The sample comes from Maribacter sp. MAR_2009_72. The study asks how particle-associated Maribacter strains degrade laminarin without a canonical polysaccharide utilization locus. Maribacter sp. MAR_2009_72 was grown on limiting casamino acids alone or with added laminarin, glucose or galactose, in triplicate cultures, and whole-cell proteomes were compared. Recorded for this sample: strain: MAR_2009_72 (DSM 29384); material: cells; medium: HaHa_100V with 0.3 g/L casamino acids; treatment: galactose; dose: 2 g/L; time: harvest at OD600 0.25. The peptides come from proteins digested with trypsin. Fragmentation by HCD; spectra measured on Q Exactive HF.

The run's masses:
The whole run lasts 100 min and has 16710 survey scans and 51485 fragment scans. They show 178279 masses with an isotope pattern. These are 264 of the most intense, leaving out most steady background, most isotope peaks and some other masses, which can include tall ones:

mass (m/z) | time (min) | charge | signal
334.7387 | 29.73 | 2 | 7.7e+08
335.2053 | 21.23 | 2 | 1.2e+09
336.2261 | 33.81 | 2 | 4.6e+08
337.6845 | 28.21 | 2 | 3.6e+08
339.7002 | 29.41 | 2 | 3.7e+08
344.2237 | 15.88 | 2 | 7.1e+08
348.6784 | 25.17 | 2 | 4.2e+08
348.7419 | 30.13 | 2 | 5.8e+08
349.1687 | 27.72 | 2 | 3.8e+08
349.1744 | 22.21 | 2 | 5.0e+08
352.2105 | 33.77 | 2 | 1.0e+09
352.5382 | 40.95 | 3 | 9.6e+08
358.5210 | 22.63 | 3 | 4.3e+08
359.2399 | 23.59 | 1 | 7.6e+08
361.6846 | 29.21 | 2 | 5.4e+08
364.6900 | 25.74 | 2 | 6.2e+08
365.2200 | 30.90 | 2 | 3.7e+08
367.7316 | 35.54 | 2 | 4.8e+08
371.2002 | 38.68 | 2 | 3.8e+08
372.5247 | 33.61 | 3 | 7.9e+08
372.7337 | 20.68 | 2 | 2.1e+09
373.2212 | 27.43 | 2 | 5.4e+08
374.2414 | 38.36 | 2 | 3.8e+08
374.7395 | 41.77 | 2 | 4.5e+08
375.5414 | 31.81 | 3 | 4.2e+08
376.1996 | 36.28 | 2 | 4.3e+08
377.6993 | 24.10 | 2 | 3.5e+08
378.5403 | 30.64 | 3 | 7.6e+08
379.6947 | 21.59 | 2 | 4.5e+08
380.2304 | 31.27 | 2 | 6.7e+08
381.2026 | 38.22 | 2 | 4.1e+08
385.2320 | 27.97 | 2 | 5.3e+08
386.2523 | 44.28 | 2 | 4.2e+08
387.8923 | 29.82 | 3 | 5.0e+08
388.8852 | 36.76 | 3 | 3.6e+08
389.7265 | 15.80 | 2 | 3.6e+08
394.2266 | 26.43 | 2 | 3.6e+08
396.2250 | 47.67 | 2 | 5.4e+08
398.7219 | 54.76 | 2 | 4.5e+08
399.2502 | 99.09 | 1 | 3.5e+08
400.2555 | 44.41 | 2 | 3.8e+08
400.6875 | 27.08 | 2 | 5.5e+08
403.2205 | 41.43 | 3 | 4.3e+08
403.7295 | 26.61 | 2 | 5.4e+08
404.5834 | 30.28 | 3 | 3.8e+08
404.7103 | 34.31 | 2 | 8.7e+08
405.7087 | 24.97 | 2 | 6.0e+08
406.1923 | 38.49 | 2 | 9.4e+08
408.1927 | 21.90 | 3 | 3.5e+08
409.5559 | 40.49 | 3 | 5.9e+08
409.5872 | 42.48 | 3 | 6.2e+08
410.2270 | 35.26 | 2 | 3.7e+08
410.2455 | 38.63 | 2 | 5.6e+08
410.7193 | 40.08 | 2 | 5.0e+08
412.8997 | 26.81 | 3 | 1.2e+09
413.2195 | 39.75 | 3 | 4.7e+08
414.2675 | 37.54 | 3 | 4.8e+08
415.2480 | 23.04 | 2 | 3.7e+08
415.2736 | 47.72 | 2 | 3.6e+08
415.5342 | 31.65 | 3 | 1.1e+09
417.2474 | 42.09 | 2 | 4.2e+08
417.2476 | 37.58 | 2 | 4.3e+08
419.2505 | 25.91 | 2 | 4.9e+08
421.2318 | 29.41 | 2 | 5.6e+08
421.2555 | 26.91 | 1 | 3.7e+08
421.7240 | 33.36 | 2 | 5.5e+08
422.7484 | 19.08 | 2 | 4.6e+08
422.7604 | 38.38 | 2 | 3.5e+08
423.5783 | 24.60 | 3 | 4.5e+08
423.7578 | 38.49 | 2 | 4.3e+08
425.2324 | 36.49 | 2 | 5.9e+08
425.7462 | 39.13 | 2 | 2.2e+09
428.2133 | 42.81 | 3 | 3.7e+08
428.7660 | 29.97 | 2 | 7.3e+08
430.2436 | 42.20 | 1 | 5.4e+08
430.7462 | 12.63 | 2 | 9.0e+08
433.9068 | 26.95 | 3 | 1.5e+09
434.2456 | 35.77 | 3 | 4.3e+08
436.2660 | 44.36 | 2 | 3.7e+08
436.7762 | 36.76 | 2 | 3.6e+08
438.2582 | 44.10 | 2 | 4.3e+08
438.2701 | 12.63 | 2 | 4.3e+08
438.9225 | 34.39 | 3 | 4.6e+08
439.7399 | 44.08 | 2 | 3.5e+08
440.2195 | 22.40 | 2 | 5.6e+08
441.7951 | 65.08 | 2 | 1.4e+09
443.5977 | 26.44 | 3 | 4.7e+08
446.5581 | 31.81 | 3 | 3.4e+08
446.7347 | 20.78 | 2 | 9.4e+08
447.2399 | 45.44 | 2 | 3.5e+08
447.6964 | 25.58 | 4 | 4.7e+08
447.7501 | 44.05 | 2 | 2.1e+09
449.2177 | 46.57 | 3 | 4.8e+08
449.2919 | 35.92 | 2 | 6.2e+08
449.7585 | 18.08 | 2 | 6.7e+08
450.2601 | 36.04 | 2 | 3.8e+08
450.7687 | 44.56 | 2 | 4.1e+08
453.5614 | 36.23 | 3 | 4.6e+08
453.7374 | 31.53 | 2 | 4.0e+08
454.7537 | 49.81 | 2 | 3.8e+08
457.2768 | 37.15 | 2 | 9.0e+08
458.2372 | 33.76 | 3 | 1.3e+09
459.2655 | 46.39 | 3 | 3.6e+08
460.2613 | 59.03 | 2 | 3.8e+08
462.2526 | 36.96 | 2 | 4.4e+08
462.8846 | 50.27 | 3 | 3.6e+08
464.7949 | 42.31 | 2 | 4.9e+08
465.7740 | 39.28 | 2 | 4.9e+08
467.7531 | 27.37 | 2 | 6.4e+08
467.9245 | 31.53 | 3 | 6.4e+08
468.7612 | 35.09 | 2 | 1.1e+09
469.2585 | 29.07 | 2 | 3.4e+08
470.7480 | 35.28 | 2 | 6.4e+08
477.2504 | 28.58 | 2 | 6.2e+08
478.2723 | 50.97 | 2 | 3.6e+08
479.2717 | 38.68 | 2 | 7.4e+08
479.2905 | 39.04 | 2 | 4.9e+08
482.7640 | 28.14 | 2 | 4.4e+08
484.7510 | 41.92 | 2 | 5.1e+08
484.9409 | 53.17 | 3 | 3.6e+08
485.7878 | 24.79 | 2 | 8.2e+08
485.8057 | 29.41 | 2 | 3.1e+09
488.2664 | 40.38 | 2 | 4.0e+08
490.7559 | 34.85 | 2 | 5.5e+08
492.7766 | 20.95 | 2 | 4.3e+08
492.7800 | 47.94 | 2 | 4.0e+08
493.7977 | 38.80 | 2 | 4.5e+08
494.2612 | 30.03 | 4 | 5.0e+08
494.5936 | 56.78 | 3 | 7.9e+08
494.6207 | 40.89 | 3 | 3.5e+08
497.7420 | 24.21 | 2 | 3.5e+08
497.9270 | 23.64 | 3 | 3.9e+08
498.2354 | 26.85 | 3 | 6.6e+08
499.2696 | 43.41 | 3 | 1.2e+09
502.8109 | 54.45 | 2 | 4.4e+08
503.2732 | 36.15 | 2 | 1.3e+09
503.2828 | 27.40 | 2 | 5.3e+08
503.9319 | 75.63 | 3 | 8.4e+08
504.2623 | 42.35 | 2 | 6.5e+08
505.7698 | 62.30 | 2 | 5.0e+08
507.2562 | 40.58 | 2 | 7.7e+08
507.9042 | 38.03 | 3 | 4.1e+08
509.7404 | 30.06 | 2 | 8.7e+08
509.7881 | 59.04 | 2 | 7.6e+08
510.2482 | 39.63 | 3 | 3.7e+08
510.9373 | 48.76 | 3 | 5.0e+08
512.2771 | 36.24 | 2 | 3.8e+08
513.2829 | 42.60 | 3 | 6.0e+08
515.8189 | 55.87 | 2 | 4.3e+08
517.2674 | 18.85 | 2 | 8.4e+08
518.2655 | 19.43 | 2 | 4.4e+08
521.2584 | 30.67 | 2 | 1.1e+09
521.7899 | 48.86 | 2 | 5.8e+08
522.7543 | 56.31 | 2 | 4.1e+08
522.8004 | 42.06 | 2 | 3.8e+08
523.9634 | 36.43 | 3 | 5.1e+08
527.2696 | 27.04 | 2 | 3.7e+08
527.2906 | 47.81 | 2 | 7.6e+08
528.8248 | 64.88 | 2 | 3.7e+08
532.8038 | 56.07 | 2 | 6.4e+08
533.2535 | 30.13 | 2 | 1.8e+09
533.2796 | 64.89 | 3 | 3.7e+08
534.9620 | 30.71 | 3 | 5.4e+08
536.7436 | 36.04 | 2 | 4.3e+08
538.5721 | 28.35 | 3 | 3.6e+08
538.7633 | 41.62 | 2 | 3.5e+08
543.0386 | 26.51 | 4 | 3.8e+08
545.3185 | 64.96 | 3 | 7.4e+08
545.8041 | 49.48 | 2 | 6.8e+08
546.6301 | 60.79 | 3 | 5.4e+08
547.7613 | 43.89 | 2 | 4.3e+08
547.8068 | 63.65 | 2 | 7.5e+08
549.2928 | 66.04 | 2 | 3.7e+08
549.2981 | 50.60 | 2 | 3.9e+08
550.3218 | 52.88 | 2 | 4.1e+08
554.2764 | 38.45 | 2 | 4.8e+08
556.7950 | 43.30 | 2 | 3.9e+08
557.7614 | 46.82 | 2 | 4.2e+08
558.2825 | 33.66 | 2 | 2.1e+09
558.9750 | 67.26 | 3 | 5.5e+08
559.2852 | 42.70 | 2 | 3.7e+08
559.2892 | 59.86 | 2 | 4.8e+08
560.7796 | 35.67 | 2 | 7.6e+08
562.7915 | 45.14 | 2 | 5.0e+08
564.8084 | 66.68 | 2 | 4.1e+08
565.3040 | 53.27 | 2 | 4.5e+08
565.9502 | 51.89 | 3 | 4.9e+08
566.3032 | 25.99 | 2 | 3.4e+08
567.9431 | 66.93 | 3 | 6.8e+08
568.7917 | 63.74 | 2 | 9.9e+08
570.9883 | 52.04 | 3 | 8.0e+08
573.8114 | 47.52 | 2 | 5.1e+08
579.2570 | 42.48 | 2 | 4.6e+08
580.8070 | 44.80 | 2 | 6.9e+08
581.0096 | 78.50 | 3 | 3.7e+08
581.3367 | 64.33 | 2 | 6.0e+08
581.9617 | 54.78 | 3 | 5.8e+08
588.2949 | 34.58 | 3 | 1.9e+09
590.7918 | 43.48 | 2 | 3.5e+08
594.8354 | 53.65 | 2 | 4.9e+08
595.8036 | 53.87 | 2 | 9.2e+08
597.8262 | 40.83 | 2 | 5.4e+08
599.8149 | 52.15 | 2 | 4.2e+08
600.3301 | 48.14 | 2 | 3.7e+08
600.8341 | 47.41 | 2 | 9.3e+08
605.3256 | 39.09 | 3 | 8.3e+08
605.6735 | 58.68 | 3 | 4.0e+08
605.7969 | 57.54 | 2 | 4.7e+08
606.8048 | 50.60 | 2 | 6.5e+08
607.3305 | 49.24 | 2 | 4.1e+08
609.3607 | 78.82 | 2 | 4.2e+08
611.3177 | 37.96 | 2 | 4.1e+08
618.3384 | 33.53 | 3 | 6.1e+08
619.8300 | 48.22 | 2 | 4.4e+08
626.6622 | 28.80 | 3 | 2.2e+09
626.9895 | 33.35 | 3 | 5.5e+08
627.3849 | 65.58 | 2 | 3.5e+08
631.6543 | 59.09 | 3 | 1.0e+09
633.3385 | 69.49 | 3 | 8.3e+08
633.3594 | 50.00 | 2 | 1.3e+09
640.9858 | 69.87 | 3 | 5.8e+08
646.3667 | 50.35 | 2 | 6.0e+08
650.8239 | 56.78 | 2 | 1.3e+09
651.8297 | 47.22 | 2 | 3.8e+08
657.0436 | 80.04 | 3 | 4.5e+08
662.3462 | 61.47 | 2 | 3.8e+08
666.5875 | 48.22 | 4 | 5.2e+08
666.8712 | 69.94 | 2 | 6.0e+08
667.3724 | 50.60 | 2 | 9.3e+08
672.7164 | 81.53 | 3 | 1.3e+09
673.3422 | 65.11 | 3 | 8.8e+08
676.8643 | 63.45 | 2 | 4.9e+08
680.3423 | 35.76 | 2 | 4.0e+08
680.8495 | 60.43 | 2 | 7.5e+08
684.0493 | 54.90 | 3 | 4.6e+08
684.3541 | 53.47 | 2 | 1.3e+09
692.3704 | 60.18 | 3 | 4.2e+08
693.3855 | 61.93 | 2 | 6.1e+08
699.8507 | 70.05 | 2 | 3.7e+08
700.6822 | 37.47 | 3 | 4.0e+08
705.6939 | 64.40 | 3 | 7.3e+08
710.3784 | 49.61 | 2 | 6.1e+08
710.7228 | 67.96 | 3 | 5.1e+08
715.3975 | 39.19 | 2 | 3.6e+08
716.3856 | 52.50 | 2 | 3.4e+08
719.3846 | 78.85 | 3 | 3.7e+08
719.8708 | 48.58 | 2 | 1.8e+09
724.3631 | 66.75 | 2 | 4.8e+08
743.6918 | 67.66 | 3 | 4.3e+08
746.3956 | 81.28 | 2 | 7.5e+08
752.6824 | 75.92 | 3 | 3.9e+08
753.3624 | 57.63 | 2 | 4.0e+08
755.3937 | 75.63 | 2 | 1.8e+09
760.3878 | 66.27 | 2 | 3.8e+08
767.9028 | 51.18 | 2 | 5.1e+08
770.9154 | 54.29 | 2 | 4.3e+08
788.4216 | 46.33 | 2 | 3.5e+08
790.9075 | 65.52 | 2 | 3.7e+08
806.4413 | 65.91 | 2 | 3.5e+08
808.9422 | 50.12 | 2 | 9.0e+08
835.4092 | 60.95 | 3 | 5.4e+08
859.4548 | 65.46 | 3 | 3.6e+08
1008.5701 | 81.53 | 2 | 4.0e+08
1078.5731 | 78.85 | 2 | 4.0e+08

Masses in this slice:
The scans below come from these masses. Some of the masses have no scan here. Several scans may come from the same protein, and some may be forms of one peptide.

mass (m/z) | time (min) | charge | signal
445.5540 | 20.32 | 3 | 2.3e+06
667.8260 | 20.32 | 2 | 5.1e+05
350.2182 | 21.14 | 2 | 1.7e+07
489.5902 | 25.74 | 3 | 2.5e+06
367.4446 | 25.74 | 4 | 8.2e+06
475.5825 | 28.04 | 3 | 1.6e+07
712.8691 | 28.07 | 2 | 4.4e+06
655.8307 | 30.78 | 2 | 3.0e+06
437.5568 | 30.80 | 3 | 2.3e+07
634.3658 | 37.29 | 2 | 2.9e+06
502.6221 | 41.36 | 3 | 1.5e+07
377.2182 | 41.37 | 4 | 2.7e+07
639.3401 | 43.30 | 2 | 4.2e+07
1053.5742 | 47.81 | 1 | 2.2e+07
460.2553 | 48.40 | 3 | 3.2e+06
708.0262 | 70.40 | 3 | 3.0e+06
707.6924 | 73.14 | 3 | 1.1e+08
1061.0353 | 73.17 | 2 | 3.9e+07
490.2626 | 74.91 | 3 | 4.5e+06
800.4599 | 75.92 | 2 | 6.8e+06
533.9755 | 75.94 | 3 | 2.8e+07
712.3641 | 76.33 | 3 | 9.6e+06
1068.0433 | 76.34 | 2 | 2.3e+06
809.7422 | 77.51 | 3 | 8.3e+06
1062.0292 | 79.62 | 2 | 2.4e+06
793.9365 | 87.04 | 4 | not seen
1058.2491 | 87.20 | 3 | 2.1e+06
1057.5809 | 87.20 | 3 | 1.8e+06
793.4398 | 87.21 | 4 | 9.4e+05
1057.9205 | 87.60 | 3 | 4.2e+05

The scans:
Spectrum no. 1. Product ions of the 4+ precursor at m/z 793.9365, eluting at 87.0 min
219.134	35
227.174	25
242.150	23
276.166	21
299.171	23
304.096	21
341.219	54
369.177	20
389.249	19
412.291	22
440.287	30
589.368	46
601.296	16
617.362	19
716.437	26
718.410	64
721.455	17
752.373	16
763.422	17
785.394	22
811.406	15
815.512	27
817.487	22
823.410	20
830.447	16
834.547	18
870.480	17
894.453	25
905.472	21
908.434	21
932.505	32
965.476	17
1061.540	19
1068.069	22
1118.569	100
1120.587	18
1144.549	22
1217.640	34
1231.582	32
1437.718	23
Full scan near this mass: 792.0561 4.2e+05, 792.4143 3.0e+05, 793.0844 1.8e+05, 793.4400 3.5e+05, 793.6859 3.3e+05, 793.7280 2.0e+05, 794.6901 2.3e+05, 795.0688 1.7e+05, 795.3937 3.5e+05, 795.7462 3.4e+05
Assignments:
y10 1118.569
y6 718.410
b3 341.219
y5 589.368
y11 1217.640
y8 932.505
b4 440.287
b2 227.174
y13 1437.718
y7 817.487
a4 412.291
y2 276.166
y3 389.249
y9 1061.540
b8 834.547
b7 721.455
Possible identities:
- LLNVPLAIVDATVLTEAGYVGEDVESILTR picked at isotope +2 - firm, 99%

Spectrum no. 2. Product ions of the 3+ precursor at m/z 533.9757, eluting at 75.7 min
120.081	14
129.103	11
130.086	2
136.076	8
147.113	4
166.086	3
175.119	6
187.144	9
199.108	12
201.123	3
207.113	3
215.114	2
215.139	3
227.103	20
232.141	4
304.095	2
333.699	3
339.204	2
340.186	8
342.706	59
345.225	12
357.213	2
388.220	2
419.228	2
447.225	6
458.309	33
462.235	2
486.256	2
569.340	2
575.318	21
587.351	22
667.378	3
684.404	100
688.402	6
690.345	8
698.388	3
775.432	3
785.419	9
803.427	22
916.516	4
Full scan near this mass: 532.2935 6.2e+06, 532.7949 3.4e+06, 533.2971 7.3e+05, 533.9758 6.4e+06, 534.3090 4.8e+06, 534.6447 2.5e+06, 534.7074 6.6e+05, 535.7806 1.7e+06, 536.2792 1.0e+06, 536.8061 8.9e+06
Assignments:
y6 684.404
y6^2 342.706
y4 458.309
y5 587.351
b7 803.427
int(PE) 227.103
Imm-F 120.081
int(PE-CO) 199.108
y3 345.225
b7-H2O 785.419
b3-NH3 340.186
b6 690.345
y1 175.119
int(EFGL) 447.225
y2 232.141
b8 916.516
a7 775.432
y6-NH3 667.378
a2 201.123
y6-H2O^2 333.699
int(KEFG) 462.235
b4 486.256
b3-H2O 339.204
y5-H2O 569.340
y2-NH3 215.114
b3 357.213
Possible identities:
- DLKEFGLIPEIIGR - firm, 99%

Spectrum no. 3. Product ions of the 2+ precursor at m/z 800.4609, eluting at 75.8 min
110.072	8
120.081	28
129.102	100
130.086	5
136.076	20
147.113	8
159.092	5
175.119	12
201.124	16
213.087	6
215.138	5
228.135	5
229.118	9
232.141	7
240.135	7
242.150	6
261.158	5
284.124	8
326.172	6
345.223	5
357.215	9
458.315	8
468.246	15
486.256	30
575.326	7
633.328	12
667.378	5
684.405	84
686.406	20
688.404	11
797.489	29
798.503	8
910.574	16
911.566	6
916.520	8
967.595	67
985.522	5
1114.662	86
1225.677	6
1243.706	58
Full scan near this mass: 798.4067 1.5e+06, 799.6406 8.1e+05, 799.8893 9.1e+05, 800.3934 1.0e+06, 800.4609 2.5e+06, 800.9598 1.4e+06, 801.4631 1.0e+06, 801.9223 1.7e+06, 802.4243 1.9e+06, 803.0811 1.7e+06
The same neutral mass as scan 2, in a different charge state and at about the same time. Shared peaks include scan 2's b3, b4, b8, y1, y2, y3 and y6.
Assignments:
y10 1114.662
y6 684.405
y9 967.595
y11 1243.706
b4 486.256
y7 797.489
Imm-F 120.081
y12^2 686.406
a2 201.124
y8 910.574
b4-H2O 468.246
y1 175.119
b5 633.328
b2 229.118
b3 357.215
b8 916.520
y2 232.141
y6-NH3 667.378
y3 345.223
Possible identities:
- DLKEFGLIPEIIGR - firm, 99%

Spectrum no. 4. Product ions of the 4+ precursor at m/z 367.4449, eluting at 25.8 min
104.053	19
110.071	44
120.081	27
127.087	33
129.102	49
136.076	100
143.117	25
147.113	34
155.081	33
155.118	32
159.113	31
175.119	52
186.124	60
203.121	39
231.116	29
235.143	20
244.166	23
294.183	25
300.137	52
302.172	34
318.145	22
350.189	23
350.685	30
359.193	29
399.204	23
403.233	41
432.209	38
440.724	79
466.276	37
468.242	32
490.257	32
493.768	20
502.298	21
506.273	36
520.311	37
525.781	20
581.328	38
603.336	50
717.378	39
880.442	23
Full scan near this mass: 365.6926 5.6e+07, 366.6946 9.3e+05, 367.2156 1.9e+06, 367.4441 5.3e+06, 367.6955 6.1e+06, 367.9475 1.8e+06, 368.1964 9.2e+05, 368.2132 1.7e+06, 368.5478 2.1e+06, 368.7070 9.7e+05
Assignments:
Imm-Y 136.076
y6^2 440.724
y1 175.119
b3-H2O 300.137
y4 603.336
Imm-H 110.071
y5 717.378
a2 203.121
y6-NH3^2 432.209
y3 466.276
y4^2 302.172
y7^2 490.257
y5^2 359.193
b2 231.116
y6 880.442
b4-H2O 399.204
b3 318.145
y8^2 525.781
Imm-M 104.053
Possible identities:
- VMSVAVYNHYKR - firm, 99%

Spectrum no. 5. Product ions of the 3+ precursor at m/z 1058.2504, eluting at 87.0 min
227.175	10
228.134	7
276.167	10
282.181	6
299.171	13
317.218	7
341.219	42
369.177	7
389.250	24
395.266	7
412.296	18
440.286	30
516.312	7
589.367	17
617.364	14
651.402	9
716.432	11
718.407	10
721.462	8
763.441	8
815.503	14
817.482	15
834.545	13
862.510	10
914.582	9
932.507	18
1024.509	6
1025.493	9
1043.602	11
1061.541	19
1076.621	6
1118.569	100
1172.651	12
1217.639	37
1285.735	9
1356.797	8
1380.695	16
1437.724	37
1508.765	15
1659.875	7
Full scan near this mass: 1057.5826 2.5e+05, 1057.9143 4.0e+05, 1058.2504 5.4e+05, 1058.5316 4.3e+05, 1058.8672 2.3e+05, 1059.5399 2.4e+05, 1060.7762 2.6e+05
Assignments:
y10 1118.569
b3 341.219
y13 1437.724
y11 1217.639
b4 440.286
y3 389.250
y9 1061.541
y8 932.507
y5 589.367
y12 1380.695
y14 1508.765
y7 817.482
b8 834.545
y6 718.407
b2 227.175
y2 276.167
b7 721.462
int(PLAI) 395.266
int(LN) 228.134
int(PLA) 282.181
Possible identities:
- LLNVPLAIVDATVLTEAGYVGEDVESILTR picked at isotope +2 - firm, 99%

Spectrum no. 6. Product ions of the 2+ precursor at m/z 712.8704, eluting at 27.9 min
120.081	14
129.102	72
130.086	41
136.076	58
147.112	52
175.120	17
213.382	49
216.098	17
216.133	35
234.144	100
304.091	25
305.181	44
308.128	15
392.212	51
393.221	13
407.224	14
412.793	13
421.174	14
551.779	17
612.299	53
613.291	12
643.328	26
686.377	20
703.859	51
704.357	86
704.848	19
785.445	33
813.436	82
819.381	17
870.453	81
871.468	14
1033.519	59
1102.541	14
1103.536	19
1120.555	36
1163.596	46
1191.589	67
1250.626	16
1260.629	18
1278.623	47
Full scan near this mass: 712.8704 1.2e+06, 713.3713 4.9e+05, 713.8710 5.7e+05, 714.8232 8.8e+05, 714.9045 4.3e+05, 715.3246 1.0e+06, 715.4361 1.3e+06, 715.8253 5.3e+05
Assignments:
y2 234.144
prec-NH3^2 704.357
b7 813.436
b8 870.453
y1-H2O 129.102
b11 1191.589
b9 1033.519
Imm-Y 136.076
y6 612.299
y1 147.112
y4 392.212
prec-H2O^2 703.859
b12 1278.623
a11 1163.596
y3 305.181
y1-NH3 130.086
b10 1120.555
y2-H2O 216.133
a7 785.445
b5 643.328
b10-NH3 1103.536
b10-H2O^2 551.779
y12-H2O 1250.626
b10-H2O 1102.541
b7^2 407.224
Possible identities:
- RLNMQAVGYSASK - firm, 99%

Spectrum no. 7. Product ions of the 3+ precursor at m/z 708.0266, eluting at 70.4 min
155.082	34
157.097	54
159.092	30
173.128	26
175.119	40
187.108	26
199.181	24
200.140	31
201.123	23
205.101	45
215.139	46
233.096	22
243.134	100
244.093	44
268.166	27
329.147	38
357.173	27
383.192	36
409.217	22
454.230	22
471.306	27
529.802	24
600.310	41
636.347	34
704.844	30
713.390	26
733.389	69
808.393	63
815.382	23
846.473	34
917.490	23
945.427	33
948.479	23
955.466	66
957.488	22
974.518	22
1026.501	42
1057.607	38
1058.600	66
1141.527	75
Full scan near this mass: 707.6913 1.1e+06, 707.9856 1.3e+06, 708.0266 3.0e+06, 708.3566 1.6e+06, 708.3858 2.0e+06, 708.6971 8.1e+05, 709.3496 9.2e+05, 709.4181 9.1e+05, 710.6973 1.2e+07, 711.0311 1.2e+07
Assignments:
y10 1141.527
y8 955.466
y7 808.393
b2 244.093
y9 1026.501
y1 175.119
int(PGID) 383.192
y5 636.347
y13^2 704.844
b3 357.173
int(PGI) 268.166
b7 713.390
int(PGIDA) 454.230
y3 409.217
Possible identities:
- NEITALAPGIDAFGDNIAYR picked at isotope +1 - firm, 99%

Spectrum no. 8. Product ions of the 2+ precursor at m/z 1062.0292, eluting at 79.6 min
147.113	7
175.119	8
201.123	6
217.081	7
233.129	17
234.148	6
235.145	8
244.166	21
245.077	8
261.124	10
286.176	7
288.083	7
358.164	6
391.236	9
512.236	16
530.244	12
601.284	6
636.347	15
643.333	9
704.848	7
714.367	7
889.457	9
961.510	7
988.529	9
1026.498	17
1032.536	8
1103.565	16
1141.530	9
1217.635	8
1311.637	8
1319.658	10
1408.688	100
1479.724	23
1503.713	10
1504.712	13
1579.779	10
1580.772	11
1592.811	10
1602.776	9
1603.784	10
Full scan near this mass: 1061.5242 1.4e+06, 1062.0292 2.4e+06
Assignments:
y13 1408.688
y14 1479.724
y9 1026.498
b5-H2O 512.236
y5 636.347
b5 530.244
y15 1592.811
b6 643.333
y10 1141.530
y1 175.119
y12 1311.637
b2 245.077
b7 714.367
int(ITA) 286.176
y13^2 704.848
a2 217.081
b3 358.164
Possible identities:
- N[Deamidated]EITALAPGIDAFGDNIAYR picked at isotope +1 - good, 90%

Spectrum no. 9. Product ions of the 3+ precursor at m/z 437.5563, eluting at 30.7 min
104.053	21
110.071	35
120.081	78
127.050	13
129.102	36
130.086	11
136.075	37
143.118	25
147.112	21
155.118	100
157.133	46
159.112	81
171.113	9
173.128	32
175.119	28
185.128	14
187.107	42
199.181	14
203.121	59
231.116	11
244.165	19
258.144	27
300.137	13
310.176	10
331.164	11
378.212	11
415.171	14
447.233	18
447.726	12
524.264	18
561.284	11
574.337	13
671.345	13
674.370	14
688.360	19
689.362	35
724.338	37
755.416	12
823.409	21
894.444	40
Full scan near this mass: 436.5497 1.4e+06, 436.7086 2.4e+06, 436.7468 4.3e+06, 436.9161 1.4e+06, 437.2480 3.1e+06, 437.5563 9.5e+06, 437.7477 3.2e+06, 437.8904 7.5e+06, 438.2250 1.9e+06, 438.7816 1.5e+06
Relative to scan 4, this peptide measures about 156.10 Da lighter. The peaks in common include scan 4's b2. Moved by the same mass, divided by the ion's charge: that scan's y3 to 310.176 (y2 here), y4 to 447.233 (y3 here), y6 to 724.338 (y5 here), y8^2 to 447.726 (y7^2 here).
Assignments:
a2 203.121
y7 894.444
Imm-Y 136.075
y5 724.338
y1-H2O 129.102
Imm-H 110.071
int(SVA) 258.144
Imm-M 104.053
y6 823.409
y1 147.112
y3 447.233
int(YNH) 415.171
b3-H2O 300.137
y7^2 447.726
b2 231.116
y1-NH3 130.086
y2 310.176
Possible identities:
- VMSVAVYNHYK - firm, 99%

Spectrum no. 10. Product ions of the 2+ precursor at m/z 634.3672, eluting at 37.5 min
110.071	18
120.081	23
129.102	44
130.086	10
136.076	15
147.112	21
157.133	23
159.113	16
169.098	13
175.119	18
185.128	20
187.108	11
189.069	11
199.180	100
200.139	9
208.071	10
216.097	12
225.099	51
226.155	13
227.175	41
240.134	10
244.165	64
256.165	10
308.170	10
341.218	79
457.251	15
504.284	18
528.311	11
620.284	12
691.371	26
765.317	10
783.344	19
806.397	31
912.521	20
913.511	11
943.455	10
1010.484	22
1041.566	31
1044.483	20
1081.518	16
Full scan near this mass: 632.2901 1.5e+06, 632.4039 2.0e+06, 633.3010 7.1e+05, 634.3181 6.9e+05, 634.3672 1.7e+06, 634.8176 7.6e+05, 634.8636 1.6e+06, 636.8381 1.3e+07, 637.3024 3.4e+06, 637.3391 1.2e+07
Assignments:
a2 199.180
y3 341.218
y2 244.165
y1-H2O 129.102
b2 227.175
y1 147.112
y9 912.521
y2-H2O 226.155
y1-NH3 130.086
Possible identities:
- LLEGTTVNVPPK - good, 90%

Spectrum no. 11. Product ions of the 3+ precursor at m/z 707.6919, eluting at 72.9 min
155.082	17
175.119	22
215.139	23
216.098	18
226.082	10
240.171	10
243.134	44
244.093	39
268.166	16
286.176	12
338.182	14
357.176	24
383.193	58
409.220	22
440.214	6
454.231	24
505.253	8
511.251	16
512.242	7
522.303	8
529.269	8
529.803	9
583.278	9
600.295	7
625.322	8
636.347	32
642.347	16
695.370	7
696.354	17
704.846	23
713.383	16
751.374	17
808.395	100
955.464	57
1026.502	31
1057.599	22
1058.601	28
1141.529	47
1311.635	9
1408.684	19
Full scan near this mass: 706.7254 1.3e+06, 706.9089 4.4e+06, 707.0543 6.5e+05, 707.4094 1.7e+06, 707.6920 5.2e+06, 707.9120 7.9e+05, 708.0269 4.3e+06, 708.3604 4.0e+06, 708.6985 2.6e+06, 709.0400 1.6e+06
Assignments:
y7 808.395
int(PGID) 383.193
y8 955.464
y10 1141.529
int(EI) 243.134
b2 244.093
y5 636.347
y9 1026.502
b3 357.176
int(PGIDA) 454.231
y13^2 704.846
int(IT) 215.139
y1 175.119
y3 409.220
y13 1408.684
a2 216.098
y6 751.374
int(PG) 155.082
b7-NH3 696.354
int(PGI) 268.166
b5-H2O 511.251
b7 713.383
b6 642.347
y2 338.182
int(ITA) 286.176
b2-H2O 226.082
y12 1311.635
b6-NH3 625.322
y4 522.303
b7-H2O 695.370
b4-H2O 440.214
Possible identities:
- NEITALAPGIDAFGDNIAYR - firm, 99%

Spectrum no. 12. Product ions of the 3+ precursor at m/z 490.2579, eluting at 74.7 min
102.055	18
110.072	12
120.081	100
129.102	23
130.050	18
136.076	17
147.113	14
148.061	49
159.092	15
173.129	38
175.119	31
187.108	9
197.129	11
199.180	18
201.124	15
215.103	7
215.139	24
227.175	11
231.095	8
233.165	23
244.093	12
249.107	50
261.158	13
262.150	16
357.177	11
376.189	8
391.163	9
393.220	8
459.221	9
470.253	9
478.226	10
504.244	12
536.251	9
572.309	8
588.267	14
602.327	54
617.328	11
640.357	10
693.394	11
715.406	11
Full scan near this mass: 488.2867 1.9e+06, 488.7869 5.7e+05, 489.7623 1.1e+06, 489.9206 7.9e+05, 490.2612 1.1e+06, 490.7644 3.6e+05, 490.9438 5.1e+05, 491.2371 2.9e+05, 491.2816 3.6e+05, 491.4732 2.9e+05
Assignments:
Imm-F 120.081
y5 602.327
y1 175.119
a1 102.055
b5-H2O 588.267
y6 715.406
int(FLD) 376.189
Possible identities:
- EFLDTFIIGQER picked at isotope +1 - tentative, 60%
- anything else - tentative, 40%

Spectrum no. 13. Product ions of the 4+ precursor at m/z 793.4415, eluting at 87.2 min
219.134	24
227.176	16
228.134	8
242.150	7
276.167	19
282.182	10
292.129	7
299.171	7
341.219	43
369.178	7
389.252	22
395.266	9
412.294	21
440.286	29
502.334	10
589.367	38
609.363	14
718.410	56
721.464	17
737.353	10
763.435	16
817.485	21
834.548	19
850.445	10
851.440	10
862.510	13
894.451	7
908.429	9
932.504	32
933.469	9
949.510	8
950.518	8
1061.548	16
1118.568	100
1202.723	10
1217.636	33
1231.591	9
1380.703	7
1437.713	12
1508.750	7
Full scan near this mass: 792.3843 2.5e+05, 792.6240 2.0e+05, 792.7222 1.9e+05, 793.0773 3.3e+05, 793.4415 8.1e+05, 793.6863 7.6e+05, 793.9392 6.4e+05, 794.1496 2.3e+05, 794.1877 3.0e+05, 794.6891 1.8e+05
Assignments:
y10 1118.568
y6 718.410
b3 341.219
y5 589.367
y11 1217.636
y8 932.504
b4 440.286
y3 389.252
a4 412.294
y7 817.485
y2 276.167
b8 834.548
b7 721.464
y9 1061.548
b2 227.176
int(PLAIVD) 609.363
y13 1437.713
y4 502.334
b12-H2O 1202.723
int(PLA) 282.182
int(PLAI) 395.266
int(LN) 228.134
int(AGY) 292.129
y14 1508.750
y12 1380.703
Possible identities:
- LLNVPLAIVDATVLTEAGYVGEDVESILTR - good, 90%

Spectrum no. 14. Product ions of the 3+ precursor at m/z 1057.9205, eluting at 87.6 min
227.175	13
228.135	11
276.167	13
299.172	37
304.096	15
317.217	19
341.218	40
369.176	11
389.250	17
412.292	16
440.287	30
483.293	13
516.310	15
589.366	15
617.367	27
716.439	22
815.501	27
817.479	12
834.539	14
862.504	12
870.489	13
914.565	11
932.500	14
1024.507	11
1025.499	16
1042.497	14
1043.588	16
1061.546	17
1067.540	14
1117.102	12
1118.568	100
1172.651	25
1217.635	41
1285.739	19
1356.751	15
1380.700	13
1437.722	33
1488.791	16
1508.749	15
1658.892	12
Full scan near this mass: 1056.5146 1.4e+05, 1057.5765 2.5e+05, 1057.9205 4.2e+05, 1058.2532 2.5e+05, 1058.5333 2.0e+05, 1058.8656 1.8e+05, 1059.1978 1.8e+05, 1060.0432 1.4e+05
Assignments:
y10 1118.568
y11 1217.635
b3 341.218
y13 1437.722
b4 440.287
y9 1061.546
y3 389.250
a4 412.292
y5 589.366
y14 1508.749
b8 834.539
y8 932.500
y2 276.167
y12 1380.700
b2 227.175
y7 817.479
int(LN) 228.135
Possible identities:
- LLNVPLAIVDATVLTEAGYVGEDVESILTR picked at isotope +1 - firm, 99%

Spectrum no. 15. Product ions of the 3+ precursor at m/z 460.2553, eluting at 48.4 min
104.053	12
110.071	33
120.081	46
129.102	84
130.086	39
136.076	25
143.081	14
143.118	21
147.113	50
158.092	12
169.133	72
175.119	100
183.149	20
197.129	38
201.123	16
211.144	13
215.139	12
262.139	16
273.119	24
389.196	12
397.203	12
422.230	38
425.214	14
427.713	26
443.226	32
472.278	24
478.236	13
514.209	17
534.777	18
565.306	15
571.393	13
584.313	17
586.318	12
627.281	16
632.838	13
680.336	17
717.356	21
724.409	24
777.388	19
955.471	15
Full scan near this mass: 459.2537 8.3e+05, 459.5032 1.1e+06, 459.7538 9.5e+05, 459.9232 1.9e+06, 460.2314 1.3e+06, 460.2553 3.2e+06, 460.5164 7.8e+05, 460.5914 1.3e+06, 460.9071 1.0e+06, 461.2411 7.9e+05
Assignments:
y1-H2O 129.102
y1 147.113
y1-NH3 130.086
y11^3 422.230
Imm-H 110.071
y7^2 427.713
y4 472.278
y6 717.356
a2 183.149
y9^2 534.777
y10^2 584.313
y2 262.139
y8 955.471
b2 211.144
y8^2 478.236
y11^2 632.838
Imm-M 104.053
y5 586.318
Possible identities:
- LPVLTHMNPLDK picked at isotope +1 - firm, 99%

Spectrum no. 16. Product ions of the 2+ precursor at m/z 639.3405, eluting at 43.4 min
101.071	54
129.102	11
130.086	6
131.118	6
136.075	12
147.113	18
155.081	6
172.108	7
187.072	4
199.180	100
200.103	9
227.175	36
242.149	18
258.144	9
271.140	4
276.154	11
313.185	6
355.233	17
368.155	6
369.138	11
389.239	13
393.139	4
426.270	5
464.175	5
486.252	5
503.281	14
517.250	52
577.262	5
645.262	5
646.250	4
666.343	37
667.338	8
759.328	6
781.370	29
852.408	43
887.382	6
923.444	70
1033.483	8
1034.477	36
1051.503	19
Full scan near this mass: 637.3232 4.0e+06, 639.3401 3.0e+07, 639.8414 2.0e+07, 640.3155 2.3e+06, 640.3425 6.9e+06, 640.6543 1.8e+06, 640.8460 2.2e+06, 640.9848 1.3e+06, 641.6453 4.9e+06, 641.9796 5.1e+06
Assignments:
a2 199.180
y8 923.444
Imm-Q 101.071
y9-H2O^2 517.250
y7 852.408
y5 666.343
y9-NH3 1034.477
b2 227.175
y6 781.370
y9 1051.503
int(LQ) 242.149
y1 147.113
b3 355.233
y4 503.281
y3 389.239
Imm-Y 136.075
y2 276.154
y1-H2O 129.102
y2-H2O 258.144
int(QA) 200.103
y9-H2O 1033.483
int(QA-CO) 172.108
y1-NH3 130.086
int(LQA) 313.185
b4 426.270
y4-NH3 486.252
int(ADYN) 464.175
int(QAA) 271.140
int(DYN) 393.139
int(AD) 187.072
Possible identities:
- LLQAADYNLEK - firm, 99%

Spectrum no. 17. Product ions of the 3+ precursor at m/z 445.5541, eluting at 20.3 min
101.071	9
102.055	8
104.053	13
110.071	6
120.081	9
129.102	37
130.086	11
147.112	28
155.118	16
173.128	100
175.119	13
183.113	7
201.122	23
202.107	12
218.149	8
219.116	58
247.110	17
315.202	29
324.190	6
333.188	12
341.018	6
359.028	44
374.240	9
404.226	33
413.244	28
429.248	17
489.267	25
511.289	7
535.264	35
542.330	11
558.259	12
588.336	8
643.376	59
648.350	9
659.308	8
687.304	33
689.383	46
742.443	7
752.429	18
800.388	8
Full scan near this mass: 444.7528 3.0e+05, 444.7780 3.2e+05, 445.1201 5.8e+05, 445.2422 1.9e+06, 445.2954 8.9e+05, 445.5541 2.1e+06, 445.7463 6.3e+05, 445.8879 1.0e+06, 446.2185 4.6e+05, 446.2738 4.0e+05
Assignments:
y5 535.264
y4 404.226
b6 687.304
Imm-M 104.053
y1 175.119
y3 333.188
b5 558.259
y6 648.350
b7 800.388
Imm-E 102.055
a6 659.308
Possible identities:
- GRTNEEIMAASR - firm, 99%

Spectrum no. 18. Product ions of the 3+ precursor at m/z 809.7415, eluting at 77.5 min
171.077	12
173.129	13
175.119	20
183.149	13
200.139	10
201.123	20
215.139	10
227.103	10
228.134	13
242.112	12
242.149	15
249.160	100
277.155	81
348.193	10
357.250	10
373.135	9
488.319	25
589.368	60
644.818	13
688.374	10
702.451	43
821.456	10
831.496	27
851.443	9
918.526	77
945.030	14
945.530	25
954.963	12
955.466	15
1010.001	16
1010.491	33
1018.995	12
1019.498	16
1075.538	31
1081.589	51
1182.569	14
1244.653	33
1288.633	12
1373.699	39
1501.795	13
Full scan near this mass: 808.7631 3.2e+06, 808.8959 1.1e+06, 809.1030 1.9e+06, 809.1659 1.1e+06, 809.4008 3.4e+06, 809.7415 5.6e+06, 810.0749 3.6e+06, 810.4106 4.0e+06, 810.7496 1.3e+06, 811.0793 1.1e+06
Assignments:
a2 249.160
b2 277.155
y8 918.526
y5 589.368
y9 1081.589
y6 702.451
y11 1373.699
y10 1244.653
y16-NH3^2 1010.491
y17^2 1075.538
y7 831.496
y4 488.319
y1 175.119
y16^2+i 1019.498
y15^2+i 955.466
int(IQ) 242.149
b9 1182.569
y12 1501.795
y15^2 954.963
y16^2 1018.995
int(LT) 215.139
int(QDE) 373.135
Possible identities:
- YLIQDEYKEYYSELTTIVR picked at isotope +1 - firm, 99%

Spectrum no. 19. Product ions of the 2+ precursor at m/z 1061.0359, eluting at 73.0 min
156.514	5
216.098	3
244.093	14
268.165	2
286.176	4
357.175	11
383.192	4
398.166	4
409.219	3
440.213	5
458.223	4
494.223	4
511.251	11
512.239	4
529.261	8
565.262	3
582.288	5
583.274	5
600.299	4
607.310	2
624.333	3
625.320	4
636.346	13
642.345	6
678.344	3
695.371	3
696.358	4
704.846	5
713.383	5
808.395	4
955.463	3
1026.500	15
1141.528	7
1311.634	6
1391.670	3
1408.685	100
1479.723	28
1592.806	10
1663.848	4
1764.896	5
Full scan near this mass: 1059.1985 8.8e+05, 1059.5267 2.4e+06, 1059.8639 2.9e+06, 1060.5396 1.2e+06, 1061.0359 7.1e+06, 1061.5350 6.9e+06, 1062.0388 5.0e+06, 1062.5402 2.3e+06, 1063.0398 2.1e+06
Same neutral mass as scan 11, in a different charge state and at about the same time. Shared peaks include scan 11's y5, y7, y8, y9, y10, y12, y13 and y13^2.
Assignments:
y13 1408.685
y14 1479.723
y9 1026.500
b2 244.093
y5 636.346
b5-H2O 511.251
b3 357.175
y15 1592.806
b5 529.261
y10 1141.528
b6 642.345
y12 1311.634
y17 1764.896
b7 713.383
b4-H2O 440.213
y13^2 704.846
y16 1663.848
b7-NH3 696.358
b5-NH3 512.239
b4 458.223
int(PGID) 383.192
y7 808.395
b6-NH3 625.320
int(ITA) 286.176
b7-H2O 695.371
b6-H2O 624.333
y8 955.463
a2 216.098
y13-NH3 1391.670
y3 409.219
int(PGI) 268.165
Possible identities:
- NEITALAPGIDAFGDNIAYR - firm, 99%

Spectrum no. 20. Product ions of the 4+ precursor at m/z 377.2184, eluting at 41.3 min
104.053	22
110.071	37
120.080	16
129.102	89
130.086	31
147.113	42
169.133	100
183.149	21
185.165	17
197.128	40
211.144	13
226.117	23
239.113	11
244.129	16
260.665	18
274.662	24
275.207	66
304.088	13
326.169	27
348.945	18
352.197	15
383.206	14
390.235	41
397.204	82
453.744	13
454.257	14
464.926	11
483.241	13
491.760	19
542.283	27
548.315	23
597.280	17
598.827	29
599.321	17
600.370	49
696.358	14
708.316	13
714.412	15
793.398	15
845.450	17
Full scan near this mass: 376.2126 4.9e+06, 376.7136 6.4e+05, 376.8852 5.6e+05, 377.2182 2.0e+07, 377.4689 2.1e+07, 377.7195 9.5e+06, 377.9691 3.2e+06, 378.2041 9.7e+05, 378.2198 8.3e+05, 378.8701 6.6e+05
Assignments:
int(PV-CO) 169.133
y1-H2O 129.102
y2 275.207
y5 600.370
y1 147.113
y3 390.235
int(PV) 197.128
Imm-H 110.071
y1-NH3 130.086
y10^2 598.827
int(PLD) 326.169
y9^2 542.283
int(PVLTH) 548.315
Imm-M 104.053
a2 183.149
y8^2 491.760
y12^4 348.945
y7 845.450
int(DK) 244.129
y6 714.412
int(LTH) 352.197
b8^2 453.744
b2 211.144
y8-NH3^2 483.241
int(TH) 239.113
y12^3 464.926
Possible identities:
- LPVLTHMNPLDKK - firm, 99%

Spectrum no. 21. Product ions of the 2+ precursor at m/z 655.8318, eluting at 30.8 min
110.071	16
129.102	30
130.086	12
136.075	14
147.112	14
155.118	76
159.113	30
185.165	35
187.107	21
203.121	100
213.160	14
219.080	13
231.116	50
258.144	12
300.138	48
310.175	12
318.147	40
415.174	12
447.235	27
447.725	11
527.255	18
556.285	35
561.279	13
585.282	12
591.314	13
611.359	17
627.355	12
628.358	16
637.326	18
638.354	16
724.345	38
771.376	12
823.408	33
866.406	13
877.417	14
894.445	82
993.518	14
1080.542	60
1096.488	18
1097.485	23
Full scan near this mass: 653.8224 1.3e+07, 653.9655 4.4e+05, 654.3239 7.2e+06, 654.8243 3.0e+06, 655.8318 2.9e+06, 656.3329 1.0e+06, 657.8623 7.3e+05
The same neutral mass as scan 9, at another charge and at about the same time. The peaks in common include scan 9's b2, y1, y2, y3, y5, y6, y7 and y7^2.
Assignments:
a2 203.121
y7 894.445
y9 1080.542
b2 231.116
b3-H2O 300.138
b3 318.147
y5 724.345
y6 823.408
int(SV-CO) 159.113
y1-H2O 129.102
y3 447.235
int(SV) 187.107
Imm-H 110.071
y8 993.518
y1 147.112
y7-NH3 877.417
Imm-Y 136.075
y4 561.279
int(MS) 219.080
int(SVA) 258.144
y1-NH3 130.086
y2 310.175
int(YNH) 415.174
y7^2 447.725
Possible identities:
- VMSVAVYNHYK - firm, 99%

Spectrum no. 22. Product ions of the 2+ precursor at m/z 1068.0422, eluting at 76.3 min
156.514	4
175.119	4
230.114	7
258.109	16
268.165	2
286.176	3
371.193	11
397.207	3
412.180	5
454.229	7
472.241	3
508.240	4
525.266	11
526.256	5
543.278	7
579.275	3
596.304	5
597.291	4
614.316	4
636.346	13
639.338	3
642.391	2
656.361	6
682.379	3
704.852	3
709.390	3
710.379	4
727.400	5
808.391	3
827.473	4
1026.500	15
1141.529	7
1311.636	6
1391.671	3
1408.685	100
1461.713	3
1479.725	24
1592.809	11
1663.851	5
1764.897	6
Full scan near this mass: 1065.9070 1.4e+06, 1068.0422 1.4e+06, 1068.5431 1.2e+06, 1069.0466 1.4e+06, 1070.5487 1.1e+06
Compared with scan 19, this peptide measures about 14.01 Da heavier. Recurring here: scan 19's y10, y12, y13, y13^2, y14, y15, y16 and y17. Moved by the same mass: that scan's b2 to 258.109, b3 to 371.193, b4 to 472.241, b5 to 543.278, b6 to 656.361.
Assignments:
y13 1408.685
y14 1479.725
b2 258.109
y9 1026.500
y5 636.346
y15 1592.809
b5-H2O 525.266
b3 371.193
b5 543.278
a2 230.114
y10 1141.529
b4-H2O 454.229
y17 1764.897
y12 1311.636
b6 656.361
y16 1663.851
b7 727.400
b5-NH3 526.256
b7-NH3 710.379
y1 175.119
b7-H2O 709.390
y13-NH3 1391.671
y7 808.391
y13^2 704.852
b6-NH3 639.338
int(ITA) 286.176
b4 472.241
y14-H2O 1461.713
int(PGI) 268.165
Possible identities:
- NE[Methyl]ITALAPGIDAFGDNIAYR - good, 90%

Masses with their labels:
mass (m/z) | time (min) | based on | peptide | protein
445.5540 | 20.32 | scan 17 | GRTNEEIMAASR | -
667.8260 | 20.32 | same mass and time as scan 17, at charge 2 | GRTNEEIMAASR | -
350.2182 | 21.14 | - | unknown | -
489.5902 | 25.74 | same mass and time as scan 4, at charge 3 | VMSVAVYNHYKR | clpX
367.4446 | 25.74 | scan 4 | VMSVAVYNHYKR | clpX
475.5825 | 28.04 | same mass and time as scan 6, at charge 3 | RLNMQAVGYSASK | clpX
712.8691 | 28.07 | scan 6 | RLNMQAVGYSASK | clpX
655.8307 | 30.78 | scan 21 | VMSVAVYNHYK | clpX
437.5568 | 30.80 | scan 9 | VMSVAVYNHYK | clpX
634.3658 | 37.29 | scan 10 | LLEGTTVNVPPK | clpX
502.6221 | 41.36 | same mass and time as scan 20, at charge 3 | LPVLTHMNPLDKK | clpX
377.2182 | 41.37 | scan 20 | LPVLTHMNPLDKK | clpX
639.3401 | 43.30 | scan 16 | LLQAADYNLEK | clpX
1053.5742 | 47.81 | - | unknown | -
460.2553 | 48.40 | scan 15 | LPVLTHMNPLDK picked at isotope +1 | clpX
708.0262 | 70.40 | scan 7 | NEITALAPGIDAFGDNIAYR picked at isotope +1 | -
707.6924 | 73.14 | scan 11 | NEITALAPGIDAFGDNIAYR | -
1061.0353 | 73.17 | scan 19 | NEITALAPGIDAFGDNIAYR | -
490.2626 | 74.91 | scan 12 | EFLDTFIIGQER picked at isotope +1 (uncertain) | clpX, if the peptide is right
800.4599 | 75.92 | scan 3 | DLKEFGLIPEIIGR | a variant or close relative of clpX
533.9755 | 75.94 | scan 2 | DLKEFGLIPEIIGR | a variant or close relative of clpX
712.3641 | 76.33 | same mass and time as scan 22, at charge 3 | NE[Methyl]ITALAPGIDAFGDNIAYR | -
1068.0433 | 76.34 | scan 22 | NE[Methyl]ITALAPGIDAFGDNIAYR | -
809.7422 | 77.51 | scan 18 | YLIQDEYKEYYSELTTIVR picked at isotope +1 | -
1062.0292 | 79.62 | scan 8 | N[Deamidated]EITALAPGIDAFGDNIAYR picked at isotope +1 | -
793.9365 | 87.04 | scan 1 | LLNVPLAIVDATVLTEAGYVGEDVESILTR picked at isotope +2 | clpX
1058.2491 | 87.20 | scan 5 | LLNVPLAIVDATVLTEAGYVGEDVESILTR picked at isotope +2 | clpX
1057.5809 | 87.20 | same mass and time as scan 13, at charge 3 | LLNVPLAIVDATVLTEAGYVGEDVESILTR | clpX
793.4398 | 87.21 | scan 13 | LLNVPLAIVDATVLTEAGYVGEDVESILTR | clpX
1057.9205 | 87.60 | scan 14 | LLNVPLAIVDATVLTEAGYVGEDVESILTR picked at isotope +1 | clpX

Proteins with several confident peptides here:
- Scans 1, 2, 3, 4, 5, 6, 9, 10, 13, 14, 15, 16, 20 and 21: 9 peptides of ATP-dependent Clp protease ATP-binding subunit ClpX (clpX, A0A1H4N1B5, Maribacter dokdonensis) or of its close relatives. Scan 12 may belong here too.